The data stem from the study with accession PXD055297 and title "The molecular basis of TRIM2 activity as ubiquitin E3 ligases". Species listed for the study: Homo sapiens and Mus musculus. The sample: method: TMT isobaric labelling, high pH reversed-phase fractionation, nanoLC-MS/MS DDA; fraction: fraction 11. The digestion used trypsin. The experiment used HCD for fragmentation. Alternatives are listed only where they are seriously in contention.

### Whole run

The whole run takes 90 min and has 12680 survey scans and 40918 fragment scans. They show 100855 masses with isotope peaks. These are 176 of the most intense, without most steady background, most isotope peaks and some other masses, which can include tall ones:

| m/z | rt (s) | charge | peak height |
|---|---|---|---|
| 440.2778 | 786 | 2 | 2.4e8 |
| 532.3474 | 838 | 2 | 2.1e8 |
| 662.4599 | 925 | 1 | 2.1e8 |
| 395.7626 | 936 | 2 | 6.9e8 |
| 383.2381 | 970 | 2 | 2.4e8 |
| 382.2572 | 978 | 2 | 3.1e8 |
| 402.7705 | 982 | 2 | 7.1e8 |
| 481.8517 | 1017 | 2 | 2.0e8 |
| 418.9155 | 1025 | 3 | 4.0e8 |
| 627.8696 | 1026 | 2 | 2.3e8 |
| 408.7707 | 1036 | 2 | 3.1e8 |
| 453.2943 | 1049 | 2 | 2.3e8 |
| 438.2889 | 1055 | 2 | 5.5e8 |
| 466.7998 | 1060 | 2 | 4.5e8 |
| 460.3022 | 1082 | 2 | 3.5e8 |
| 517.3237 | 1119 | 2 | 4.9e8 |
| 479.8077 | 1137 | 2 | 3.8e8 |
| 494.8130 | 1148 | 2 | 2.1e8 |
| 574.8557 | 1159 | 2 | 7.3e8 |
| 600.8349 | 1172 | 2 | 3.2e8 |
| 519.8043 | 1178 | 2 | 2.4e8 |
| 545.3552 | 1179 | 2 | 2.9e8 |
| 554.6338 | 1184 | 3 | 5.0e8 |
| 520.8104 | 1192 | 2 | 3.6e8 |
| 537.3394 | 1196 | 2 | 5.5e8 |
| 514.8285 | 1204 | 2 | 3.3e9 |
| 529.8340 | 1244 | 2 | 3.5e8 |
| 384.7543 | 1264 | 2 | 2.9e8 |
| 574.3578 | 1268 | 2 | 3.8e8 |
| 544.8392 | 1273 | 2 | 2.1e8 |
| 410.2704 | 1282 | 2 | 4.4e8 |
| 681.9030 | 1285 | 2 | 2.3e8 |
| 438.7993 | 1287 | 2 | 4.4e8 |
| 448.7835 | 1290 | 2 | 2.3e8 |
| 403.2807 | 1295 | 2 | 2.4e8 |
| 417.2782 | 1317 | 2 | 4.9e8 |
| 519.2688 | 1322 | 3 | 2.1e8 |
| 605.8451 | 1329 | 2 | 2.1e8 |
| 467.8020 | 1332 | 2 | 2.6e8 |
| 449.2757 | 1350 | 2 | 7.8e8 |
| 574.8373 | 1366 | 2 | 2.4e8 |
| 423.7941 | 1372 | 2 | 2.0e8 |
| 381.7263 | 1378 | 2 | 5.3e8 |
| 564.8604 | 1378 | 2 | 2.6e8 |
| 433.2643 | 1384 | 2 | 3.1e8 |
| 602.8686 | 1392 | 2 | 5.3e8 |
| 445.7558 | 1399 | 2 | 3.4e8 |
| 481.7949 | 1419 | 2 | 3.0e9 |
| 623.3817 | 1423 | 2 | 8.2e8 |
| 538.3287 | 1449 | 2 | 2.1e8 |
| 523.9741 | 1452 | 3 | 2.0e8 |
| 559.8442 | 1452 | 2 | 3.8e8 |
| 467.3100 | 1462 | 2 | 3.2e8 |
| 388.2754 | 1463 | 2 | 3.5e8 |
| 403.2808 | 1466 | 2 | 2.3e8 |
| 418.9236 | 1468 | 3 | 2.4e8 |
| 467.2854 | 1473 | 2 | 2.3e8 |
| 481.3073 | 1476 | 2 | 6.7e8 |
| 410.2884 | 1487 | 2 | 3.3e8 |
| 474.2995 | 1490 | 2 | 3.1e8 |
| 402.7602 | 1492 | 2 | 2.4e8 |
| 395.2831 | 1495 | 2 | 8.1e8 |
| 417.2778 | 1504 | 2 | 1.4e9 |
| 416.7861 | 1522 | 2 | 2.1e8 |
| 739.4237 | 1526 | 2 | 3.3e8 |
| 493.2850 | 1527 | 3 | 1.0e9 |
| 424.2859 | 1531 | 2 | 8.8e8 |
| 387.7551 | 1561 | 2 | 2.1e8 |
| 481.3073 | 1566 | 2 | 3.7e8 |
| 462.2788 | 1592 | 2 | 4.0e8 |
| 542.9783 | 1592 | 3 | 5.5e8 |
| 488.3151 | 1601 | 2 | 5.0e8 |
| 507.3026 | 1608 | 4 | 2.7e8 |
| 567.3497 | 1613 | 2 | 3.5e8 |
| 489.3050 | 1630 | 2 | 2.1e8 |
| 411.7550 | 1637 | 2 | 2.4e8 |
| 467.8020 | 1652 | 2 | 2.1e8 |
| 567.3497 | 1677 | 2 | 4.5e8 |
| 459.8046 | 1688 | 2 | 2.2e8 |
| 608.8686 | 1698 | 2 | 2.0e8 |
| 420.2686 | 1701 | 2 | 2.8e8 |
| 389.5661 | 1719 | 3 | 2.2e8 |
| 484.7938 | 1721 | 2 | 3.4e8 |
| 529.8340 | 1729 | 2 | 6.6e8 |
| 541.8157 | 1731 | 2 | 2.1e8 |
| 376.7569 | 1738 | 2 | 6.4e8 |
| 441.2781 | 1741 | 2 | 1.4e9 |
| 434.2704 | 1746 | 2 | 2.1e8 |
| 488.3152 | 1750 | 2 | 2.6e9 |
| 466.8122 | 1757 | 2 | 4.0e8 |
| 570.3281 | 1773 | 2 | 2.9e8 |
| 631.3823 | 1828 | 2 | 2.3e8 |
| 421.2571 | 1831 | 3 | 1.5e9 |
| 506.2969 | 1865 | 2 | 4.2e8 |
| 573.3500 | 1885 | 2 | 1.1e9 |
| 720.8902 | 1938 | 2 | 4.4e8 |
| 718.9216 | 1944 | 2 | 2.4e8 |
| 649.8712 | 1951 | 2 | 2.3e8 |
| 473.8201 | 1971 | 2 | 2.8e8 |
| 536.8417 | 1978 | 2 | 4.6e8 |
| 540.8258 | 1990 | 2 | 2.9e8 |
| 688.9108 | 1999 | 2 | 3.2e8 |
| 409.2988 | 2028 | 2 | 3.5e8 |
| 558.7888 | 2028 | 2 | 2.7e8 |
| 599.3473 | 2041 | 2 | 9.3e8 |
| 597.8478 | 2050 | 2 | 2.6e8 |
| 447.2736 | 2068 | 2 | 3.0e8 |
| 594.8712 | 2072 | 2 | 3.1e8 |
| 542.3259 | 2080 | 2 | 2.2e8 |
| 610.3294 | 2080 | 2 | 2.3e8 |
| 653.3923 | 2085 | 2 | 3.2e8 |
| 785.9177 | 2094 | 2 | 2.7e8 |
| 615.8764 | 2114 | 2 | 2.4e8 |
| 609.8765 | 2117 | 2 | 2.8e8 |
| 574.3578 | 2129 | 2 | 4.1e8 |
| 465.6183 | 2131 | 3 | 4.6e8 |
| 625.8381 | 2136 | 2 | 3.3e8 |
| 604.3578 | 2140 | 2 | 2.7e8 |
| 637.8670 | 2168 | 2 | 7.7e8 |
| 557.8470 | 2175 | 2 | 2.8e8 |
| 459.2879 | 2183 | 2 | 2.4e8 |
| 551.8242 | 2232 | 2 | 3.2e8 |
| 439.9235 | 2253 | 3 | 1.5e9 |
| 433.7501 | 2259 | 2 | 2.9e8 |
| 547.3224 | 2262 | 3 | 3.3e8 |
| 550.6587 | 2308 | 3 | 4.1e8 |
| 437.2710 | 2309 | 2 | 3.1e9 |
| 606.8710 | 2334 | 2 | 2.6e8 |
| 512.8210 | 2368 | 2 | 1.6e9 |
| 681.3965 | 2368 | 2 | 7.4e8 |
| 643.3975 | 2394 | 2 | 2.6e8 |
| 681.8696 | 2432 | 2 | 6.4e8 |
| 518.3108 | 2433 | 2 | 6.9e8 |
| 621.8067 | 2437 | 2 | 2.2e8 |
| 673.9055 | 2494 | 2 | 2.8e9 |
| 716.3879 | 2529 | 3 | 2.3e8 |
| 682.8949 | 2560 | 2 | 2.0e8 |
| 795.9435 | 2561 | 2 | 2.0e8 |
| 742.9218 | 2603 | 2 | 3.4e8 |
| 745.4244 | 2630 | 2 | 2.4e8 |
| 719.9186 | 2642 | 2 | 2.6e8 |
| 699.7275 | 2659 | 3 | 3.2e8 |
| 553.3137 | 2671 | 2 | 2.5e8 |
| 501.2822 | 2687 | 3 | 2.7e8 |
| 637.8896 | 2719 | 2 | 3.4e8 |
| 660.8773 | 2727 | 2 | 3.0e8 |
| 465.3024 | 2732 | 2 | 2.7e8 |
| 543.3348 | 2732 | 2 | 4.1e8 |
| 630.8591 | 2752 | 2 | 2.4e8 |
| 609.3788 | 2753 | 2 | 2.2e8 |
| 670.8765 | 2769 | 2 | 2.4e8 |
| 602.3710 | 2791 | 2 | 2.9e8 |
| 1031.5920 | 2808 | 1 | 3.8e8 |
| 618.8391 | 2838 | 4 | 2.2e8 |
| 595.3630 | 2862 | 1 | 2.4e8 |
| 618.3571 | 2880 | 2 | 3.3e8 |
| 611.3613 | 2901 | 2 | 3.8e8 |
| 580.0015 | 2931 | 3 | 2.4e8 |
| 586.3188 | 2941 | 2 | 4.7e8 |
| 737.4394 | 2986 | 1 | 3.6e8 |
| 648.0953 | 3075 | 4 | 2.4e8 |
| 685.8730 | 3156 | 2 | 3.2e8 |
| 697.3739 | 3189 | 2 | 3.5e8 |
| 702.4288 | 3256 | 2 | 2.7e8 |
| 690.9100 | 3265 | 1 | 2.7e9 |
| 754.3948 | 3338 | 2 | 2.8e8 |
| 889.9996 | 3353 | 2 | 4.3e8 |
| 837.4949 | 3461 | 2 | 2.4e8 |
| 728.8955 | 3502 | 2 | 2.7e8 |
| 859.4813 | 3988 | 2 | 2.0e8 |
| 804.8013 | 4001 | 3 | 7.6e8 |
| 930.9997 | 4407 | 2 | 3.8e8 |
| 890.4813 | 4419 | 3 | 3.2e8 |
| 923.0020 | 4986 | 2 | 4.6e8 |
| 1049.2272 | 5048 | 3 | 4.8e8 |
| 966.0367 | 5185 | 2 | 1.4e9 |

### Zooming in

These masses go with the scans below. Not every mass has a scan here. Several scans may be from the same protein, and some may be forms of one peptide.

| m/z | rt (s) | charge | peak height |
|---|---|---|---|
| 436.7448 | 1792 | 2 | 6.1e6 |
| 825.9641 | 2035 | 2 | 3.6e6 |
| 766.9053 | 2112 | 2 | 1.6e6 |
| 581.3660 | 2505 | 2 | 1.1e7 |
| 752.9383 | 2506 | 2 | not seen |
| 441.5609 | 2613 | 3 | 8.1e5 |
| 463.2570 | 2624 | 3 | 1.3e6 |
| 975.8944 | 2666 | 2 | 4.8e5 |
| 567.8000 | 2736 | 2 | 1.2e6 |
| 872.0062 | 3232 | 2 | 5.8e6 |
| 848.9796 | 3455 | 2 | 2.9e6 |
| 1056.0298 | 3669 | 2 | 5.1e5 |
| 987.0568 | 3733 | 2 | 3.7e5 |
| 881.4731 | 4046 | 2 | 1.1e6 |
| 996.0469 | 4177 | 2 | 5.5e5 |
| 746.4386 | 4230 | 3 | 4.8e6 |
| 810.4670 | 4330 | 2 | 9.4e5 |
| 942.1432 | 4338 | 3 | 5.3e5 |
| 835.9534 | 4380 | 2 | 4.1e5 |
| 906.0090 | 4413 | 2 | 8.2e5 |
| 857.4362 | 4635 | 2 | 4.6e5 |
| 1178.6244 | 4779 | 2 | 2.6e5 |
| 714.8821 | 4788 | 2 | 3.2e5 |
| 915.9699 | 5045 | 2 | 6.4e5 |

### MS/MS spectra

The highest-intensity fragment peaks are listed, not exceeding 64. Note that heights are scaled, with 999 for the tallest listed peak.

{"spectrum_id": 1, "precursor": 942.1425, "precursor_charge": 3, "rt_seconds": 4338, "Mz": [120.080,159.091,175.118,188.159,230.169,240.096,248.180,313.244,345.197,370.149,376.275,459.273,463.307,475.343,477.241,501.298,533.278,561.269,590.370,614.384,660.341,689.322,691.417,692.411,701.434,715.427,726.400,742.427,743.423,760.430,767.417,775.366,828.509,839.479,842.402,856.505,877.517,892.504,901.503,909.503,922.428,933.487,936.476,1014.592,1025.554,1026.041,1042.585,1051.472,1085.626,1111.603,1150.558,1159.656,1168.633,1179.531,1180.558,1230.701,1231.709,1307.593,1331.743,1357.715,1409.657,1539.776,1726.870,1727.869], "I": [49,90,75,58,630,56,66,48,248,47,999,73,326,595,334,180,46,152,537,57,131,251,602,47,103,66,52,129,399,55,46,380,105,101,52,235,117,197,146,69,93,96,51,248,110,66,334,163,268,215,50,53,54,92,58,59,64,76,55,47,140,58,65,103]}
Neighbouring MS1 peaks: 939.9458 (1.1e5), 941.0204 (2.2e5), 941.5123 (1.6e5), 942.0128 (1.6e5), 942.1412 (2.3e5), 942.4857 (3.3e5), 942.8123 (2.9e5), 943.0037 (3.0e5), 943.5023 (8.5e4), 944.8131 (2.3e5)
Fragment matches:
Imm-F: 120.080
Imm-W: 159.091
y1: 175.118
tag ion: 230.169
b1: 345.197
y4: 477.241
a3: 533.278
b3: 561.269
b4: 660.341
y6: 689.322
b5: 775.366
b6: 922.428
p-NH3(3+): 936.476
b7: 1051.472
y8: 1159.656
b8: 1179.531
y9: 1230.701
y9+i: 1231.709
b9: 1307.593
y10: 1331.743
Best hit: (+229.16)-DSEVDFEQQWTALK(+229.16)PDTNSR 0.99

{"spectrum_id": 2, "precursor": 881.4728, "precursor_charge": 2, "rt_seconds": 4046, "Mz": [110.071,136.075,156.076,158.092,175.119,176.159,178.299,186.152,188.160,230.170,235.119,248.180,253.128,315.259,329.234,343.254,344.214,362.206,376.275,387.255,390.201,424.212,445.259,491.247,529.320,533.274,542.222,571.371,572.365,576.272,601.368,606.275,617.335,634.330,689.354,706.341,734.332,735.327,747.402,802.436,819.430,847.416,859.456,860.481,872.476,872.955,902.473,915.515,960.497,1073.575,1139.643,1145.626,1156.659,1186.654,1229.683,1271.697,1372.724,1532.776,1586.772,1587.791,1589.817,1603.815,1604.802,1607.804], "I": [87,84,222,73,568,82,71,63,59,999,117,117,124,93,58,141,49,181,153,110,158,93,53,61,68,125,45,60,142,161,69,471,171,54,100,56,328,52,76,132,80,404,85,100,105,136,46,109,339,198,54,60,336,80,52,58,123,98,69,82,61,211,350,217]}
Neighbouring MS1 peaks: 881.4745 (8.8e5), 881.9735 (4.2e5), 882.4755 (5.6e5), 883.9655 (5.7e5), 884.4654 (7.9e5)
Fragment matches:
y1-NH3: 158.092
y1: 175.119
tag ion: 230.170
a1: 362.206
b1: 390.201
b2: 491.247
y5: 576.272
b3: 606.275
y6: 689.354
b4: 734.332
y7: 802.436
b5: 847.416
p-H2O(2+): 872.476
p-NH3(2+): 872.955
y8: 915.515
b6: 960.497
b7: 1073.575
y10-NH3: 1139.643
y10: 1156.659
b8: 1186.654
y11: 1271.697
y12: 1372.724
Best hit: (+229.16)-C(+57.02)TDQLLLLGQTDR 0.99

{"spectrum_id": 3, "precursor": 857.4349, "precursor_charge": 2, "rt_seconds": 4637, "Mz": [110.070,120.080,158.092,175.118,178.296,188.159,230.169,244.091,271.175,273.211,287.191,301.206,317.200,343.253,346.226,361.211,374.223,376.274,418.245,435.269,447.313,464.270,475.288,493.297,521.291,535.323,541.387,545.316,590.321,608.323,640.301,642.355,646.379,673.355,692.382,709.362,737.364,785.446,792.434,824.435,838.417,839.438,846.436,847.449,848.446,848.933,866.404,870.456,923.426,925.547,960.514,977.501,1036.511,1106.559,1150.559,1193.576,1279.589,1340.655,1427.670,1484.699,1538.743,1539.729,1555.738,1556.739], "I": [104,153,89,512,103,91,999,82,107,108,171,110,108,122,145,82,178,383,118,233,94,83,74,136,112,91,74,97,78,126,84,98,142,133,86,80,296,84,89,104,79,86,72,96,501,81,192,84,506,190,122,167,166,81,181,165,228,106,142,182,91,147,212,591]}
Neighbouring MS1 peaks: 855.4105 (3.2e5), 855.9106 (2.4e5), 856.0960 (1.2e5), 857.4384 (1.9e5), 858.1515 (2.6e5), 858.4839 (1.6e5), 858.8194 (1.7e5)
Fragment matches:
Imm-F: 120.080
y1-NH3: 158.092
y1: 175.118
tag ion: 230.169
internal NE: 244.091
y2-NH3: 271.175
b1: 287.191
a2: 346.226
b2: 374.223
y3-NH3: 418.245
y3: 435.269
a3: 493.297
b3: 521.291
b4: 608.323
b5: 737.364
a6: 838.417
b6: 866.404
b7: 923.426
y8: 977.501
b8: 1036.511
y9: 1106.559
b9: 1150.559
y10: 1193.576
b10: 1279.589
y11: 1340.655
y12: 1427.670
b12: 1539.729
Best hit: (+229.16)-GSFSEQ(+0.98)GINEFLR 0.99

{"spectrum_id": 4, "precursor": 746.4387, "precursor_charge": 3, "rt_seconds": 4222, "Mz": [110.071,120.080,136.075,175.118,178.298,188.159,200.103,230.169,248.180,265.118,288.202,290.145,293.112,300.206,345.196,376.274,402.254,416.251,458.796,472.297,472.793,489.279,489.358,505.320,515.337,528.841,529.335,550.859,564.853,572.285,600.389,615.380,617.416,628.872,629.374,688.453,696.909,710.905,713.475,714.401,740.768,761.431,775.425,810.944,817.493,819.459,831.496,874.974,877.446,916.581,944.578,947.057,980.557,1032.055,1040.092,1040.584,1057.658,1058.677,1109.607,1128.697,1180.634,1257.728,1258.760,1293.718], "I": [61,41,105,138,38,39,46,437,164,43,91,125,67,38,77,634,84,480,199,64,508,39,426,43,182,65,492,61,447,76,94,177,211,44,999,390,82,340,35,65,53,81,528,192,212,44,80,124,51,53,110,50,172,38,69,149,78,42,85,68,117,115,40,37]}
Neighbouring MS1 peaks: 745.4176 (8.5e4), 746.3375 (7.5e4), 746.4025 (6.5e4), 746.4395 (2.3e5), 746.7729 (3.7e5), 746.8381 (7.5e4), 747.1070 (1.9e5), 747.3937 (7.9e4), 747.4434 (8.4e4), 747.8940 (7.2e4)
Fragment matches:
Imm-Y: 136.075
internal AQ: 200.103
tag ion: 230.169
internal EY-CO: 265.118
internal EY: 293.112
b1: 345.196
y1: 376.274
b3(2+): 416.251
b4(2+): 472.793
y2: 489.358
b5(2+): 529.335
b6(2+): 564.853
y3-NH3: 600.389
y3: 617.416
b7(2+): 629.374
y4: 688.453
b8(2+): 710.905
internal K(+229.16)EII: 713.475
b9(2+): 775.425
b10(2+): 810.944
y5: 817.493
b3: 831.496
b11(2+): 874.974
a4: 916.581
b4: 944.578
y12(2+): 947.057
y6: 980.557
b5: 1057.658
y7: 1109.607
b6: 1128.697
y8: 1180.634
y9: 1293.718
Best hit: (+229.16)-DK(+229.16)EIIAEYEAQIK(+229.16) 0.99

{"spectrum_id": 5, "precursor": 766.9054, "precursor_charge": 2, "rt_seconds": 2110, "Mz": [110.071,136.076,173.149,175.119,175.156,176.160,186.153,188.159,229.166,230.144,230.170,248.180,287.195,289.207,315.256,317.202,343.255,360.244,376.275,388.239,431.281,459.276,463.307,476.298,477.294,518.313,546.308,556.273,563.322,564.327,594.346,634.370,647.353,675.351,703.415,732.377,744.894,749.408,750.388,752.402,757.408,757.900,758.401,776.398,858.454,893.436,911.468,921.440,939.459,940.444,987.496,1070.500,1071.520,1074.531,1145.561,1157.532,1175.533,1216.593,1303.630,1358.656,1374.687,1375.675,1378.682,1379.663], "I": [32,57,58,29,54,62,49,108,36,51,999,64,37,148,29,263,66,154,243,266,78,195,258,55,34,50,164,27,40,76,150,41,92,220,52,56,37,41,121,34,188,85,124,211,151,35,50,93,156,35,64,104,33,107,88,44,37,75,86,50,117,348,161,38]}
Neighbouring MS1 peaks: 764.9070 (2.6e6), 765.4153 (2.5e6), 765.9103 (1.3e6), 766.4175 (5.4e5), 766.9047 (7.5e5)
Fragment matches:
Imm-Y: 136.076
tag ion: 230.170
a1: 289.207
b1: 317.202
a2: 360.244
y1: 376.275
b2: 388.239
a3: 431.281
b3: 459.276
y2: 463.307
a4: 518.313
b4: 546.308
y3: 594.346
a5: 647.353
b5: 675.351
y4: 757.408
p-H2O(2+): 757.900
p-H2O(2+)+i: 758.401
b6: 776.398
y5: 858.454
a7: 911.468
b7-H2O: 921.440
b7: 939.459
y6: 987.496
b8: 1070.500
y7: 1074.531
y8: 1145.561
b9: 1157.532
Best hit: (+229.16)-SAASETYMSK(+229.16) 0.99

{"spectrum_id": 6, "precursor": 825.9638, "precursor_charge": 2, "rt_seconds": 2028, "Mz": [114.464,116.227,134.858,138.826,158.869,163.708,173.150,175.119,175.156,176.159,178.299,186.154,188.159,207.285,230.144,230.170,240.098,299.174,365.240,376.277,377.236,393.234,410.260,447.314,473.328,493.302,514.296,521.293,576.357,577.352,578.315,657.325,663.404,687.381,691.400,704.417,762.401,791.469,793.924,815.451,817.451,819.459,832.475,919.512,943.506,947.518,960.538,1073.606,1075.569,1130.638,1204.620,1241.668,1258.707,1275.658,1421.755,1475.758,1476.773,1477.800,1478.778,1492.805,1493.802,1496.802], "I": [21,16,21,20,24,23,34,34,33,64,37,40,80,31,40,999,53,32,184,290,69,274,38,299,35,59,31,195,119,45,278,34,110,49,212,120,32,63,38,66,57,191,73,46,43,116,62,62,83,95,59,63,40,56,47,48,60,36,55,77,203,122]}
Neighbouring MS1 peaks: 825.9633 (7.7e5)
Fragment matches:
tag ion: 230.170
internal QGL: 299.174
a1: 365.240
y1: 376.277
b1: 393.234
y2: 447.314
a2: 493.302
b2: 521.293
y3: 576.357
b3: 578.315
a4: 663.404
b4: 691.400
y4: 704.417
a5: 791.469
y5-NH3: 815.451
p-NH3(2+): 817.451
b5: 819.459
y5: 832.475
y6-NH3: 943.506
b6: 947.518
y6: 960.538
b7: 1075.569
y8: 1130.638
b8: 1204.620
y9-NH3: 1241.668
y9: 1258.707
b9: 1275.658
Best hit: (+229.16)-YQGLQQQEAK(+229.16) 0.99

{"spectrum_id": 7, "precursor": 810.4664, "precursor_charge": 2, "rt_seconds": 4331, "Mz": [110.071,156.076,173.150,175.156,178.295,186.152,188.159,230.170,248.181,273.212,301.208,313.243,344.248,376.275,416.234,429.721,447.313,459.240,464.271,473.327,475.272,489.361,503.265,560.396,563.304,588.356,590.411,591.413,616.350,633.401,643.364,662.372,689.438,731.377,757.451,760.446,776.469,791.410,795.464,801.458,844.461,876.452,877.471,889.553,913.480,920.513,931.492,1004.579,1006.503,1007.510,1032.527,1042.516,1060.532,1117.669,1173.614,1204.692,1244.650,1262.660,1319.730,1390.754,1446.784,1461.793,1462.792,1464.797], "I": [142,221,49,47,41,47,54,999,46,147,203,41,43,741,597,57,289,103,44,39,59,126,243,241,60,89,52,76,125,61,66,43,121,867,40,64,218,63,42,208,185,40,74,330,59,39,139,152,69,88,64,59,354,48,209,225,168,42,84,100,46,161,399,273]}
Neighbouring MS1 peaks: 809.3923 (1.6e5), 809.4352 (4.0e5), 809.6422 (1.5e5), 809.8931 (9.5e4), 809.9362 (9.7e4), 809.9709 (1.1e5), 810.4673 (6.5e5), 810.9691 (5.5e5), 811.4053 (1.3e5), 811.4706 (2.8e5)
Fragment matches:
tag ion: 230.170
a1: 273.212
b1: 301.208
y1: 376.275
b2: 416.234
y2: 447.313
a3: 475.272
b3: 503.265
y3: 560.396
a4: 588.356
b4: 616.350
y4: 689.438
b5: 731.377
y5: 776.469
p-H2O(2+): 801.458
b6: 844.461
y6: 889.553
b7-H2O: 913.480
b7: 931.492
y7: 1004.579
b8-H2O: 1042.516
b8: 1060.532
y8: 1117.669
b9: 1173.614
y9: 1204.692
b10: 1244.650
y10: 1319.730
Best hit: (+229.16)-ADSLDLSELAK(+229.16) 0.99

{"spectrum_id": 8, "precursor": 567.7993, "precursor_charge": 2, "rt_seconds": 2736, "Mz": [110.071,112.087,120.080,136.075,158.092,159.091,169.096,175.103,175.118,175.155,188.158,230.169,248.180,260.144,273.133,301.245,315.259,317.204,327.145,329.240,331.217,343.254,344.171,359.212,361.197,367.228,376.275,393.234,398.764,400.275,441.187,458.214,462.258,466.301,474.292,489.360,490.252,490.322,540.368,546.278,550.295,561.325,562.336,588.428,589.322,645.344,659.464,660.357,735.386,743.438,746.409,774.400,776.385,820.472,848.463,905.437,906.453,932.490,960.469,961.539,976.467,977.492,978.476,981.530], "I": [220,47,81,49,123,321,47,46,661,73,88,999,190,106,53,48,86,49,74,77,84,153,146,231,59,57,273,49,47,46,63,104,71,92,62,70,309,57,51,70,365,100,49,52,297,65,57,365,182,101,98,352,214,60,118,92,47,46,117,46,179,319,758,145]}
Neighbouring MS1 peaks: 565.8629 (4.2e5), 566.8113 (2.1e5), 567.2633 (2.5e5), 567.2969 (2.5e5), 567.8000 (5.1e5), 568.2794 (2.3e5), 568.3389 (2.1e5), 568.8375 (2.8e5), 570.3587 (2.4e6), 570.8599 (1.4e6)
Fragment matches:
Imm-R-NH3: 112.087
y1-NH3: 158.092
Imm-W: 159.091
y1: 175.118
tag ion: 230.169
a1: 331.217
y2-NH3: 344.171
b1: 359.212
y2: 361.197
y3-NH3: 458.214
a2: 462.258
b2: 490.252
y4: 546.278
a3: 561.325
b3: 589.322
y5: 645.344
b4: 660.357
a5: 746.409
b5: 774.400
y6: 776.385
b6: 960.469
Best hit: (+229.16)-EMVANWR 0.99

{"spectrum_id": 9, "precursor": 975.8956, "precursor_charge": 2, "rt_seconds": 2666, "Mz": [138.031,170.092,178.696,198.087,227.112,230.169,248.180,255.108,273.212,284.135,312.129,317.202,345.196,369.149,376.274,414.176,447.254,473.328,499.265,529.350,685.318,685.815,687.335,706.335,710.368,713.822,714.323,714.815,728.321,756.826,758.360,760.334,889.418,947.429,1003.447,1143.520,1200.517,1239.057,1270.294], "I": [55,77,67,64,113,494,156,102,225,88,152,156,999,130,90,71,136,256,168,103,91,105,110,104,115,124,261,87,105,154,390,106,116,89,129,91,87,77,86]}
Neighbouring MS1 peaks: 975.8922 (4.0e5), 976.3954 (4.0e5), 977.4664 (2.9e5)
Fragment matches: no assignments
Best hit: no reliable match

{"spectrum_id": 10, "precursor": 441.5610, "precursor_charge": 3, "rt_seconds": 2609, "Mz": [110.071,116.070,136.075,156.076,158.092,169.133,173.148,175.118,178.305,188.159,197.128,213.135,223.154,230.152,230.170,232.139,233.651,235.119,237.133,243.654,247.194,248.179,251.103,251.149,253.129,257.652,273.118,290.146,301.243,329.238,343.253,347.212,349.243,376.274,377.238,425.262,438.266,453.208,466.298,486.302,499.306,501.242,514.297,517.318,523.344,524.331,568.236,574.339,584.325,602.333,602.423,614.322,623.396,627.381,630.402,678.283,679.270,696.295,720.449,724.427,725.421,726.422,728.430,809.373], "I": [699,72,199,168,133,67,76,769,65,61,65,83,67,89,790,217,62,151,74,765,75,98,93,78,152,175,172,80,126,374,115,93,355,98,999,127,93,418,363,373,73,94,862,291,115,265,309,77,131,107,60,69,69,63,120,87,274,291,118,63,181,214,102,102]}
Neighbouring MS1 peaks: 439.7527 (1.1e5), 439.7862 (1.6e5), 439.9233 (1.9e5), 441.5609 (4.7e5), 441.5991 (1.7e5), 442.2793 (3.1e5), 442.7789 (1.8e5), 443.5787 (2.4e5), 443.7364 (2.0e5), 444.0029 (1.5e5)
Fragment matches:
Imm-H: 110.071
Imm-Y: 136.075
y1-NH3: 158.092
y1: 175.118
internal HL-CO: 223.154
tag ion: 230.170
internal HL: 251.149
b2(2+): 257.652
y2-NH3: 273.118
y2: 290.146
a1: 349.243
b1: 377.238
y3: 453.208
a2: 486.302
b2: 514.297
y4: 568.236
b3: 627.381
y5-H2O: 678.283
y5-NH3: 679.270
y5: 696.295
y6: 809.373
Best hit: (+229.16)-FHLQDYDR 0.99

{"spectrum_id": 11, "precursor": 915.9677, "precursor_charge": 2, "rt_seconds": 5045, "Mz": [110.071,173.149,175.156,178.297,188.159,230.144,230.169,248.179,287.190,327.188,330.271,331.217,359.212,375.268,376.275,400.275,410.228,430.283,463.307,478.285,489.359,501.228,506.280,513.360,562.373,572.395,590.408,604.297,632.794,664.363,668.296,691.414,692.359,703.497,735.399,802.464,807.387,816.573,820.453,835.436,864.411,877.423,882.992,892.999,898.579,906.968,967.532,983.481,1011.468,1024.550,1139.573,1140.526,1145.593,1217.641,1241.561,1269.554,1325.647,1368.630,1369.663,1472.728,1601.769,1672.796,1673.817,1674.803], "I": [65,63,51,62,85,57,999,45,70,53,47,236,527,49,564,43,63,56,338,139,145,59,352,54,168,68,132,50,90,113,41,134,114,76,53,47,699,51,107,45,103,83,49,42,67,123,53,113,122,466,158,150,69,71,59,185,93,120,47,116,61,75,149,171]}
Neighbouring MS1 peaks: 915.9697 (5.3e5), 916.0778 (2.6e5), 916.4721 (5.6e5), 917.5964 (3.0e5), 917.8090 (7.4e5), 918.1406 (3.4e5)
Fragment matches:
tag ion: 230.169
a1: 331.217
b1: 359.212
y1: 376.275
y2: 463.307
a2: 478.285
b2: 506.280
y3: 562.373
a3: 664.363
y4: 691.414
b3: 692.359
y5-H2O: 802.464
b4: 807.387
y5: 820.453
b5: 864.411
p-H2O(2+): 906.968
y6: 967.532
a6: 983.481
b6: 1011.468
y7: 1024.550
y8: 1139.573
b7: 1140.526
a8: 1241.561
b8: 1269.554
y9: 1325.647
b9: 1368.630
y10: 1472.728
Best hit: (+229.16)-EFWDGFEEVSK(+229.16) 0.99

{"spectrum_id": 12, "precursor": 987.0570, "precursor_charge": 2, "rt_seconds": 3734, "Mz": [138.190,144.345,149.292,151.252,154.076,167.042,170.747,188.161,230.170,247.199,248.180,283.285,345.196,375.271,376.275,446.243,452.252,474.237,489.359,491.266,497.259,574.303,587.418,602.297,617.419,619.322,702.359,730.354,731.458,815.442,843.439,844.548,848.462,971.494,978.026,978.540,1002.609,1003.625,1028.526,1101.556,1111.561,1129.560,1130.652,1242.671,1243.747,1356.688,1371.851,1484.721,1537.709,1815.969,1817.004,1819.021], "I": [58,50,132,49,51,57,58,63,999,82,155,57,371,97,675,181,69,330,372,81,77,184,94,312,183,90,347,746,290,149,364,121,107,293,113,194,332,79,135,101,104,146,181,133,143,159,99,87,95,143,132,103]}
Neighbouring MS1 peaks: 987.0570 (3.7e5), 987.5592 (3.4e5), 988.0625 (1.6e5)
Fragment matches:
tag ion: 230.170
b1: 345.196
y1: 376.275
a2: 446.243
b2: 474.237
y2: 489.359
a3: 574.303
b3: 602.297
y3: 617.419
a4: 702.359
b4: 730.354
y4: 731.458
a5: 815.442
b5: 843.439
y5: 844.548
b6: 971.494
p-NH3(2+): 978.540
y7: 1002.609
b7: 1028.526
b8-H2O: 1111.561
b8: 1129.560
y8: 1130.652
y9: 1243.747
b10: 1356.688
Best hit: (+229.16)-DEQQLQGTINQLK(+229.16) 0.99

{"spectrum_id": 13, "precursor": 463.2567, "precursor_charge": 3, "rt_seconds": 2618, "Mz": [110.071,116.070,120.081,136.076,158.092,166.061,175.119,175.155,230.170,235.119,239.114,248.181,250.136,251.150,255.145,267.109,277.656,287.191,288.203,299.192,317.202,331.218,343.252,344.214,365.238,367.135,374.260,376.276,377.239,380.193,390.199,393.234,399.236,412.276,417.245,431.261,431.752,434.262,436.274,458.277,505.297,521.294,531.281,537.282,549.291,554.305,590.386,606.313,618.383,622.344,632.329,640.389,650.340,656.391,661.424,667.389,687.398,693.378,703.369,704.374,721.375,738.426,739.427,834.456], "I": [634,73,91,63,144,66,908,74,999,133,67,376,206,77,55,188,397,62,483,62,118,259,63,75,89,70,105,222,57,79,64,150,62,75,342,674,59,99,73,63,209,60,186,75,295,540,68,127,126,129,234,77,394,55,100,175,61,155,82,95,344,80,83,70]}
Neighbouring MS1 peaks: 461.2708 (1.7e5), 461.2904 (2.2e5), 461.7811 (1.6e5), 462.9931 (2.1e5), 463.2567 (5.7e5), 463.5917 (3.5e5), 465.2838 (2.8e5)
Fragment matches:
Imm-H: 110.071
y1-NH3: 158.092
y1: 175.119
tag ion: 230.170
internal HE-CO: 239.114
internal LH: 251.150
internal HE: 267.109
y4(2+): 277.656
y2: 288.203
b1: 331.218
internal LHE: 380.193
y3-H2O: 399.236
y3: 417.245
a2: 434.262
a3: 521.294
b3-H2O: 531.281
y4-NH3: 537.282
b3: 549.291
y4: 554.305
a4: 622.344
b4-H2O: 632.329
b4: 650.340
y5: 667.389
a5: 693.378
b5-H2O: 703.369
b5: 721.375
y6: 738.426
b6: 834.456
Best hit: (+229.16)-TMSTALHELR 0.99

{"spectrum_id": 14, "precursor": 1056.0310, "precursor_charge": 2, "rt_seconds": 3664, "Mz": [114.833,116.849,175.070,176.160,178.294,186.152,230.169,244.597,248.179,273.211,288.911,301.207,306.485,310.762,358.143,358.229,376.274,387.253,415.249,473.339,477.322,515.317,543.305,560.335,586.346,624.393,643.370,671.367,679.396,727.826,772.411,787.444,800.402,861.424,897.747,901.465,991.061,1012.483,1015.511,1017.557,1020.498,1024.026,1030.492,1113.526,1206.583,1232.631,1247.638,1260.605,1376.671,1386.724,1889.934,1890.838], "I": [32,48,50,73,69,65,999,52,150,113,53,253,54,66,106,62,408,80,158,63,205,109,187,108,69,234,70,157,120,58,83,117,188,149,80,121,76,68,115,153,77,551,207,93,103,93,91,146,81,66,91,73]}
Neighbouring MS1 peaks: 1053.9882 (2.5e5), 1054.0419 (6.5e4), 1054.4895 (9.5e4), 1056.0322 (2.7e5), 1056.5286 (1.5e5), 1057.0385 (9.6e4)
Fragment matches:
tag ion: 230.169
a1: 273.211
b1: 301.207
y1: 376.274
a2: 387.253
b2: 415.249
y2: 477.322
a3: 515.317
b3: 543.305
y3: 624.393
a4: 643.370
b4: 671.367
a5: 772.411
y4: 787.444
b5: 800.402
b6: 901.465
b7-H2O: 1012.483
y6-CH4SO: 1017.557
p-CH4SO(2+): 1024.026
b7: 1030.492
b9-CH4SO: 1260.605
Best hit: (+229.16)-ANQQETEM(+15.99)FYFTK(+229.16) 0.99

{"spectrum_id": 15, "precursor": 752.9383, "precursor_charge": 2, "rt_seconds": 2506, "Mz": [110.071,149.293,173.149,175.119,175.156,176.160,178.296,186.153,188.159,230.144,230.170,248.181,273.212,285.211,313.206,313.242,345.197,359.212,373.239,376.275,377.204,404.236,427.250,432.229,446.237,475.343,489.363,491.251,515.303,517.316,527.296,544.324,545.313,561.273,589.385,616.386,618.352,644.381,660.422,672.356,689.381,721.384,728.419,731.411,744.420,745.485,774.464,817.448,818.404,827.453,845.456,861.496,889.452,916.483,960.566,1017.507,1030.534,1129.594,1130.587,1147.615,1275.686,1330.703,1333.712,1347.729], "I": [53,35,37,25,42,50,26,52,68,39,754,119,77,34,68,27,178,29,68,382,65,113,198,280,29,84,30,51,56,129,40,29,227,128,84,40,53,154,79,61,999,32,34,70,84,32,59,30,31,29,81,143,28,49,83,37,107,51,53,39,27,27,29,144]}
Fragment matches:
tag ion: 230.170
b1: 345.197
y1: 376.275
a2: 404.236
b2: 432.229
y2: 475.343
a3: 517.316
b3-H2O: 527.296
b3: 545.313
y3: 589.385
a4: 616.386
b4: 644.381
y4: 660.422
b5: 731.411
p-NH3(2+): 744.420
y5: 774.464
b6-H2O: 827.453
b6: 845.456
y6: 861.496
b7: 916.483
y7: 960.566
b8: 1030.534
b9: 1129.594
Best hit: (+229.16)-DSIVSNANVK(+229.16) 0.99
Likely also present: (+229.16)-ESDLSGAQIK(+229.16) [z=2] - b3 561.273, b6 818.404, b8 1017.507, b9 1130.587

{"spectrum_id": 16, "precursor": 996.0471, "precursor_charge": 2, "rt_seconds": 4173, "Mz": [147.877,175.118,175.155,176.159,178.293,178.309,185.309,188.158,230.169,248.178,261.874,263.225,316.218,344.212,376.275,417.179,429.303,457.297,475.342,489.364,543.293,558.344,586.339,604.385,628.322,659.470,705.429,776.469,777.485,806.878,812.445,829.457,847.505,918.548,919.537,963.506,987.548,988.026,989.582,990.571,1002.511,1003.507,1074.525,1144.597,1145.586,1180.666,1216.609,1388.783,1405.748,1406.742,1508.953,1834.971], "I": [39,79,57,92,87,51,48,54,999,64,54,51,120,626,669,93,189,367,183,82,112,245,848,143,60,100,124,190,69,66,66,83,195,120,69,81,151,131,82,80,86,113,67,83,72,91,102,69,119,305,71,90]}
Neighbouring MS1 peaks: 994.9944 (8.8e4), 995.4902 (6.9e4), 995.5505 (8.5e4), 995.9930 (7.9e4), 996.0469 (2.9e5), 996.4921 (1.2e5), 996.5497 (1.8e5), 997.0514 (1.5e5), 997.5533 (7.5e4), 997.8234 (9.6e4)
Fragment matches:
tag ion: 230.169
a1: 316.218
b1: 344.212
y1: 376.275
internal PEW(+3.99): 417.179
a2: 429.303
b2: 457.297
y2: 475.342
a3: 558.344
b3: 586.339
y3: 604.385
y4: 705.429
y5: 776.469
y6: 847.505
y7: 918.548
y8: 989.582
b6: 1002.511
y11: 1405.748
Best hit: (+229.16)-NLEPEW(+3.99)AAAATEVK(+229.16) 0.90

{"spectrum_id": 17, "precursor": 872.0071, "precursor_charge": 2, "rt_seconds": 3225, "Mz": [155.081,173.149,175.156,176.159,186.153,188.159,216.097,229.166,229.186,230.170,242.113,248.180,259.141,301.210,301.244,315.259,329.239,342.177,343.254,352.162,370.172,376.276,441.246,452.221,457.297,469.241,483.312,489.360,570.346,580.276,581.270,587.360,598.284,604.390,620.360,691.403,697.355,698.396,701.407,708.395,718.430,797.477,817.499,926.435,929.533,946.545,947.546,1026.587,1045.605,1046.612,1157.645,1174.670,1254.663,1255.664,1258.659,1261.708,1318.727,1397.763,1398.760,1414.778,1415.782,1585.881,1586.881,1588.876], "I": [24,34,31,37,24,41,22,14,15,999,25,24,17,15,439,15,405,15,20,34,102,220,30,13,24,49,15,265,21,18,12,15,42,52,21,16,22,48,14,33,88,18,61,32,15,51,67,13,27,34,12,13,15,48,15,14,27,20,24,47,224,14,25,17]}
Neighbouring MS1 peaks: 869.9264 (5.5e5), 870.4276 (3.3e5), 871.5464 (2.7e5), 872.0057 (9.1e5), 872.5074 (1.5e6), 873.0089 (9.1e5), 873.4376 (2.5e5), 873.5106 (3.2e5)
Fragment matches:
internal PG: 155.081
internal SQ: 216.097
tag ion: 230.170
internal PGS: 242.113
a1: 301.244
b1: 329.239
internal PGSQ: 370.172
y1: 376.276
internal PGSQV: 469.241
b3: 483.312
y2: 489.360
b4: 570.346
y3-NH3: 587.360
internal PGSQVE: 598.284
y3: 604.390
b5: 698.396
y4-NH3: 701.407
y4: 718.430
b6: 797.477
y5: 817.499
y6: 946.545
y7: 1045.605
y7+i: 1046.612
b10: 1254.663
y11-NH3: 1397.763
y11-NH3+i: 1398.760
y11: 1414.778
Best hit: (+229.16)-VPGSQVEVNDIK(+229.16) 0.99

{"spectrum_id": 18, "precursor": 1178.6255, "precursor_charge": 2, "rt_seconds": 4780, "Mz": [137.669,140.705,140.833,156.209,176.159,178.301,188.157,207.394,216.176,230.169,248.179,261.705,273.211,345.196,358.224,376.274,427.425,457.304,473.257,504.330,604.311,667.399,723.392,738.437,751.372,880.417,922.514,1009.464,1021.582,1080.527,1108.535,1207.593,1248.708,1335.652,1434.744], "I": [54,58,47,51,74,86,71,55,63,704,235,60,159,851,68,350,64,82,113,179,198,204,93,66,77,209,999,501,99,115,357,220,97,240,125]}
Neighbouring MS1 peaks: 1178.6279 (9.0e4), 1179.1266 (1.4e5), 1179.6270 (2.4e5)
Fragment matches:
tag ion: 230.169
b1: 345.196
y1: 376.274
y2: 504.330
b4: 604.311
y3: 667.399
y4: 738.437
b5: 751.372
b6: 880.417
y6: 922.514
b7: 1009.464
y7: 1021.582
b8: 1108.535
b9: 1207.593
y9: 1248.708
b10: 1335.652
b11: 1434.744
Best hit: (+229.16)-N(+0.98)ASTFEEVVQVPSAYQK(+229.16) 0.99

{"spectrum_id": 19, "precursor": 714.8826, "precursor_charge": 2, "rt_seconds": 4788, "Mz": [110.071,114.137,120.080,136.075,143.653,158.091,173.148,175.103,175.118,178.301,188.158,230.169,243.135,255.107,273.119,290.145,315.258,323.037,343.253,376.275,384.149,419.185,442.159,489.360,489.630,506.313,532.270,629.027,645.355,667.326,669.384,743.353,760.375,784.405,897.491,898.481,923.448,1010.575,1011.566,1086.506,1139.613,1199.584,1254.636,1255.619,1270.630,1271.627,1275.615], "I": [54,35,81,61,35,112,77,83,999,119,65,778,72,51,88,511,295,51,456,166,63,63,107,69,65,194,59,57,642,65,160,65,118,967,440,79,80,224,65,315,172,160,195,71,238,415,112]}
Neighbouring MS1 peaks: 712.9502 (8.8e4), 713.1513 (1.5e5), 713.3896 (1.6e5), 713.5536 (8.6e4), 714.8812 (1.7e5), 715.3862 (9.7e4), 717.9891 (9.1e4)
Fragment matches:
Imm-Y: 136.075
y1-NH3: 158.091
y1: 175.118
tag ion: 230.169
y2-NH3: 273.119
y2: 290.145
a1: 315.258
b1: 343.253
y3: 419.185
internal YYD: 442.159
b2: 506.313
y4: 532.270
y5: 645.355
b3: 669.384
y6-NH3: 743.353
y6: 760.375
b4: 784.405
b5: 897.491
y7: 923.448
b6: 1010.575
y8: 1086.506
b7: 1139.613
b8: 1254.636
Best hit: (+229.16)-LYYDILEDR 0.99

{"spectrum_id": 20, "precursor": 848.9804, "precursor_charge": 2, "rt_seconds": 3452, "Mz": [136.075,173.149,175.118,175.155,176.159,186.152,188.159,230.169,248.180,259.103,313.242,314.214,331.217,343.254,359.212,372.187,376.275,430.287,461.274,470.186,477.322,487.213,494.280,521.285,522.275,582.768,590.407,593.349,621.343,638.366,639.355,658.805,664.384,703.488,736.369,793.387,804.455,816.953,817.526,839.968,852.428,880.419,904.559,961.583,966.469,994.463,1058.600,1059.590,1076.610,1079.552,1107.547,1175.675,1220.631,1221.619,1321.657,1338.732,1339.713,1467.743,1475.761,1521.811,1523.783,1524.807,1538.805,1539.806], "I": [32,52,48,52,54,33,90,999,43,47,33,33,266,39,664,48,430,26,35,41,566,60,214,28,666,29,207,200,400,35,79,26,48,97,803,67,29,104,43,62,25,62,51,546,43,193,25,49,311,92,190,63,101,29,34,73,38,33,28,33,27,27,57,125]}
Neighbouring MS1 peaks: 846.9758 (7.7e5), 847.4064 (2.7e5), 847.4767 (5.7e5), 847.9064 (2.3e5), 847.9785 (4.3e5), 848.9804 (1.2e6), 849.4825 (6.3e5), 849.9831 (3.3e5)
Fragment matches:
Imm-Y: 136.075
tag ion: 230.169
internal GSN: 259.103
a1: 331.217
b1: 359.212
internal GSNL: 372.187
y1: 376.275
y2: 477.322
a2: 494.280
b2: 522.275
y3: 590.407
a3: 593.349
b3: 621.343
y4: 703.488
b4: 736.369
b5: 793.387
y5: 817.526
p-H2O(2+): 839.968
a6: 852.428
b6: 880.419
y6: 904.559
y7: 961.583
a7: 966.469
b7: 994.463
y8-H2O: 1058.600
y8-NH3: 1059.590
y8: 1076.610
a8: 1079.552
b8: 1107.547
y9: 1175.675
b9: 1220.631
y10: 1338.732
Best hit: (+229.16)-EYVN(+0.98)GSNLITK(+229.16) 0.99

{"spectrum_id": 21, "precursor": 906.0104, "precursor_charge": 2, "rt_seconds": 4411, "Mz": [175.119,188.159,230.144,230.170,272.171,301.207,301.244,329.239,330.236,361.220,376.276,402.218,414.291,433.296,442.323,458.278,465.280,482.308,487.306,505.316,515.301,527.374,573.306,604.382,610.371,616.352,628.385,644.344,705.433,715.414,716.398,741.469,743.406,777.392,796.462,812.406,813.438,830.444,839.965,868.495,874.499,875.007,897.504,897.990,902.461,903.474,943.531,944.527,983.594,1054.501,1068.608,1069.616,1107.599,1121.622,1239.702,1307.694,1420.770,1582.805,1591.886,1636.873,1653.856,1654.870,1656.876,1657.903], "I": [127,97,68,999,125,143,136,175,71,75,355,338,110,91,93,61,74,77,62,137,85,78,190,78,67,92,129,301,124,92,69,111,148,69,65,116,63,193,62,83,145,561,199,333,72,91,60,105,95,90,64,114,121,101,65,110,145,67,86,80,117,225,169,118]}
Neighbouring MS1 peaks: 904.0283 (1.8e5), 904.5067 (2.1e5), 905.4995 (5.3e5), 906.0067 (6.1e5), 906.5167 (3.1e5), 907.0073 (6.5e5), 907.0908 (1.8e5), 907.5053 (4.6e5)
Fragment matches:
tag ion: 230.170
y1: 376.276
b2: 402.218
a3: 487.306
y2: 505.316
b3: 515.301
y3: 604.382
a4: 616.352
b4: 644.344
y4: 705.433
a5: 715.414
b5: 743.406
b6: 830.444
y5: 868.495
p-NH3(2+): 897.504
b7: 943.531
y7: 1068.608
Best hit: (+229.16)-GDLEVSLYTVEK(+229.16) 0.99

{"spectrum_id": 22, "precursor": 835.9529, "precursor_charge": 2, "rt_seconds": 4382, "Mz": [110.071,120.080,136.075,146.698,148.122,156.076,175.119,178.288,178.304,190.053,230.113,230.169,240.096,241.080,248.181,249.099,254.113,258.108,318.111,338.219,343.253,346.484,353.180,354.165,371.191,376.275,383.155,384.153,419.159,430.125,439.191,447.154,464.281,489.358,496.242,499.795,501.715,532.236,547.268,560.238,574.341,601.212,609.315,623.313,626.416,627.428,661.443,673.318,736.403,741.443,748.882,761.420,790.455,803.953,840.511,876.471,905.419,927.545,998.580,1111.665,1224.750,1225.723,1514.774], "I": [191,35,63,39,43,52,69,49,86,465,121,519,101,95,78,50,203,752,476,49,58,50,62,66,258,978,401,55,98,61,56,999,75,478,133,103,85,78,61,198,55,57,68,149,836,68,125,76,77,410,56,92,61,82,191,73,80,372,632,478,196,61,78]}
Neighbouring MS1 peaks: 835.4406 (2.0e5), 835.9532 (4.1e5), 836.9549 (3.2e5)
Fragment matches:
Imm-H: 110.071
b1: 190.053
internal QE-CO: 230.113
tag ion: 230.169
internal QE-H2O: 240.096
b2-CH4SO: 254.113
internal QE: 258.108
b2: 318.111
internal QEI-H2O: 353.180
internal QEI: 371.191
y1: 376.275
b3-CH4SO: 383.155
a3: 419.159
b3-NH3: 430.125
internal SVDH: 439.191
b3: 447.154
y2: 489.358
b4-CH4SO: 496.242
y7(2+): 499.795
b4: 560.238
y3: 626.416
b5: 673.318
y4: 741.443
p-CH4SO(2+): 803.953
y5: 840.511
y6: 927.545
y7: 998.580
y8: 1111.665
y9: 1224.750
Best hit: (+42.01)-M(+15.99)QEIIASVDHIK(+229.16) 0.99

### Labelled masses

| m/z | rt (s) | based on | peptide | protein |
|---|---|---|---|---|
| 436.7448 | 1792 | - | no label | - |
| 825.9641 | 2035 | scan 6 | (+229.16)-YQGLQQQEAK(+229.16) | Eea1 |
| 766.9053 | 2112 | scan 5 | (+229.16)-SAASETYMSK(+229.16) | Srgap3 |
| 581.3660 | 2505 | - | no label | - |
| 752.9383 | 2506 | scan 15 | (+229.16)-DSIVSNANVK(+229.16) | Jmjd1c |
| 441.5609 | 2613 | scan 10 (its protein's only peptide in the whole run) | (+229.16)-FHLQDYDR | Ttc9c (rests on one peptide) |
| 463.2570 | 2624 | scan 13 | (+229.16)-TMSTALHELR | Srgap3 |
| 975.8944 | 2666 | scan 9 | no label | - |
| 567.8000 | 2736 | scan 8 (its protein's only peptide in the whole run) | (+229.16)-EMVANWR | Ralgapb (rests on one peptide) |
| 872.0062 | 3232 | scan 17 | (+229.16)-VPGSQVEVNDIK(+229.16) | Srgap3 |
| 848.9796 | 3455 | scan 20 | (+229.16)-EYVN(+0.98)GSNLITK(+229.16) | Srgap3 |
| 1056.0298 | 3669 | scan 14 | (+229.16)-ANQQETEM(+15.99)FYFTK(+229.16) | Srgap3 |
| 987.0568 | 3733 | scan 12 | (+229.16)-DEQQLQGTINQLK(+229.16) | Eea1 |
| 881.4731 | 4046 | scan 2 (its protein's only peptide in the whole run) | (+229.16)-C(+57.02)TDQLLLLGQTDR | Wdr11 (rests on one peptide) |
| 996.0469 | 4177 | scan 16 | (+229.16)-NLEPEW(+3.99)AAAATEVK(+229.16) | Pdia6 |
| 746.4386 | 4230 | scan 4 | (+229.16)-DK(+229.16)EIIAEYEAQIK(+229.16) | Srgap3 |
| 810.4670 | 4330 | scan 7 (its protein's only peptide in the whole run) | (+229.16)-ADSLDLSELAK(+229.16) | Git2 (or a close relative) (rests on one peptide) |
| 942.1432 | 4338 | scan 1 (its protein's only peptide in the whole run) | (+229.16)-DSEVDFEQQWTALK(+229.16)PDTNSR | Lmtk2 (rests on one peptide) |
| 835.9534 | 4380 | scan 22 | (+42.01)-M(+15.99)QEIIASVDHIK(+229.16) | CPSF4 |
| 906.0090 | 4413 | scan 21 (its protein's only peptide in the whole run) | (+229.16)-GDLEVSLYTVEK(+229.16) | Brwd3 (rests on one peptide) |
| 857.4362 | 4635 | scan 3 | (+229.16)-GSFSEQ(+0.98)GINEFLR | Pdia6 |
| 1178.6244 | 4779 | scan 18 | (+229.16)-N(+0.98)ASTFEEVVQVPSAYQK(+229.16) | Cttn |
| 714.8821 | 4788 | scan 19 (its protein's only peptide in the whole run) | (+229.16)-LYYDILEDR | Shcbp1 (rests on one peptide) |
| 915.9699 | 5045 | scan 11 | (+229.16)-EFWDGFEEVSK(+229.16) | Jmjd1c |

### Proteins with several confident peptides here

- Scans 3 and 16: 2 peptides of Protein disulfide-isomerase A6 (Pdia6, Q922R8). These scans cover residues 195-208 and 374-386 of its 440 residues.
- Scans 4, 5, 13, 14, 17 and 20: 6 peptides of SLIT-ROBO Rho GTPase-activating protein 3 (Srgap3, Q812A2). These scans cover residues 10-22, 413-422, 430-442, 445-455, 543-554 and 967-976 of its 1099 residues.
- Scans 6 and 12: 2 peptides of Early endosome antigen 1 (Eea1, Q8BL66). These scans cover residues 116-125 and 953-965 of its 1411 residues.
- Scans 11 and 15: 2 peptides of Probable JmjC domain-containing histone demethylation protein 2C (Jmjd1c, Q69ZK6). These scans cover residues 2037-2057 of its 2350 residues.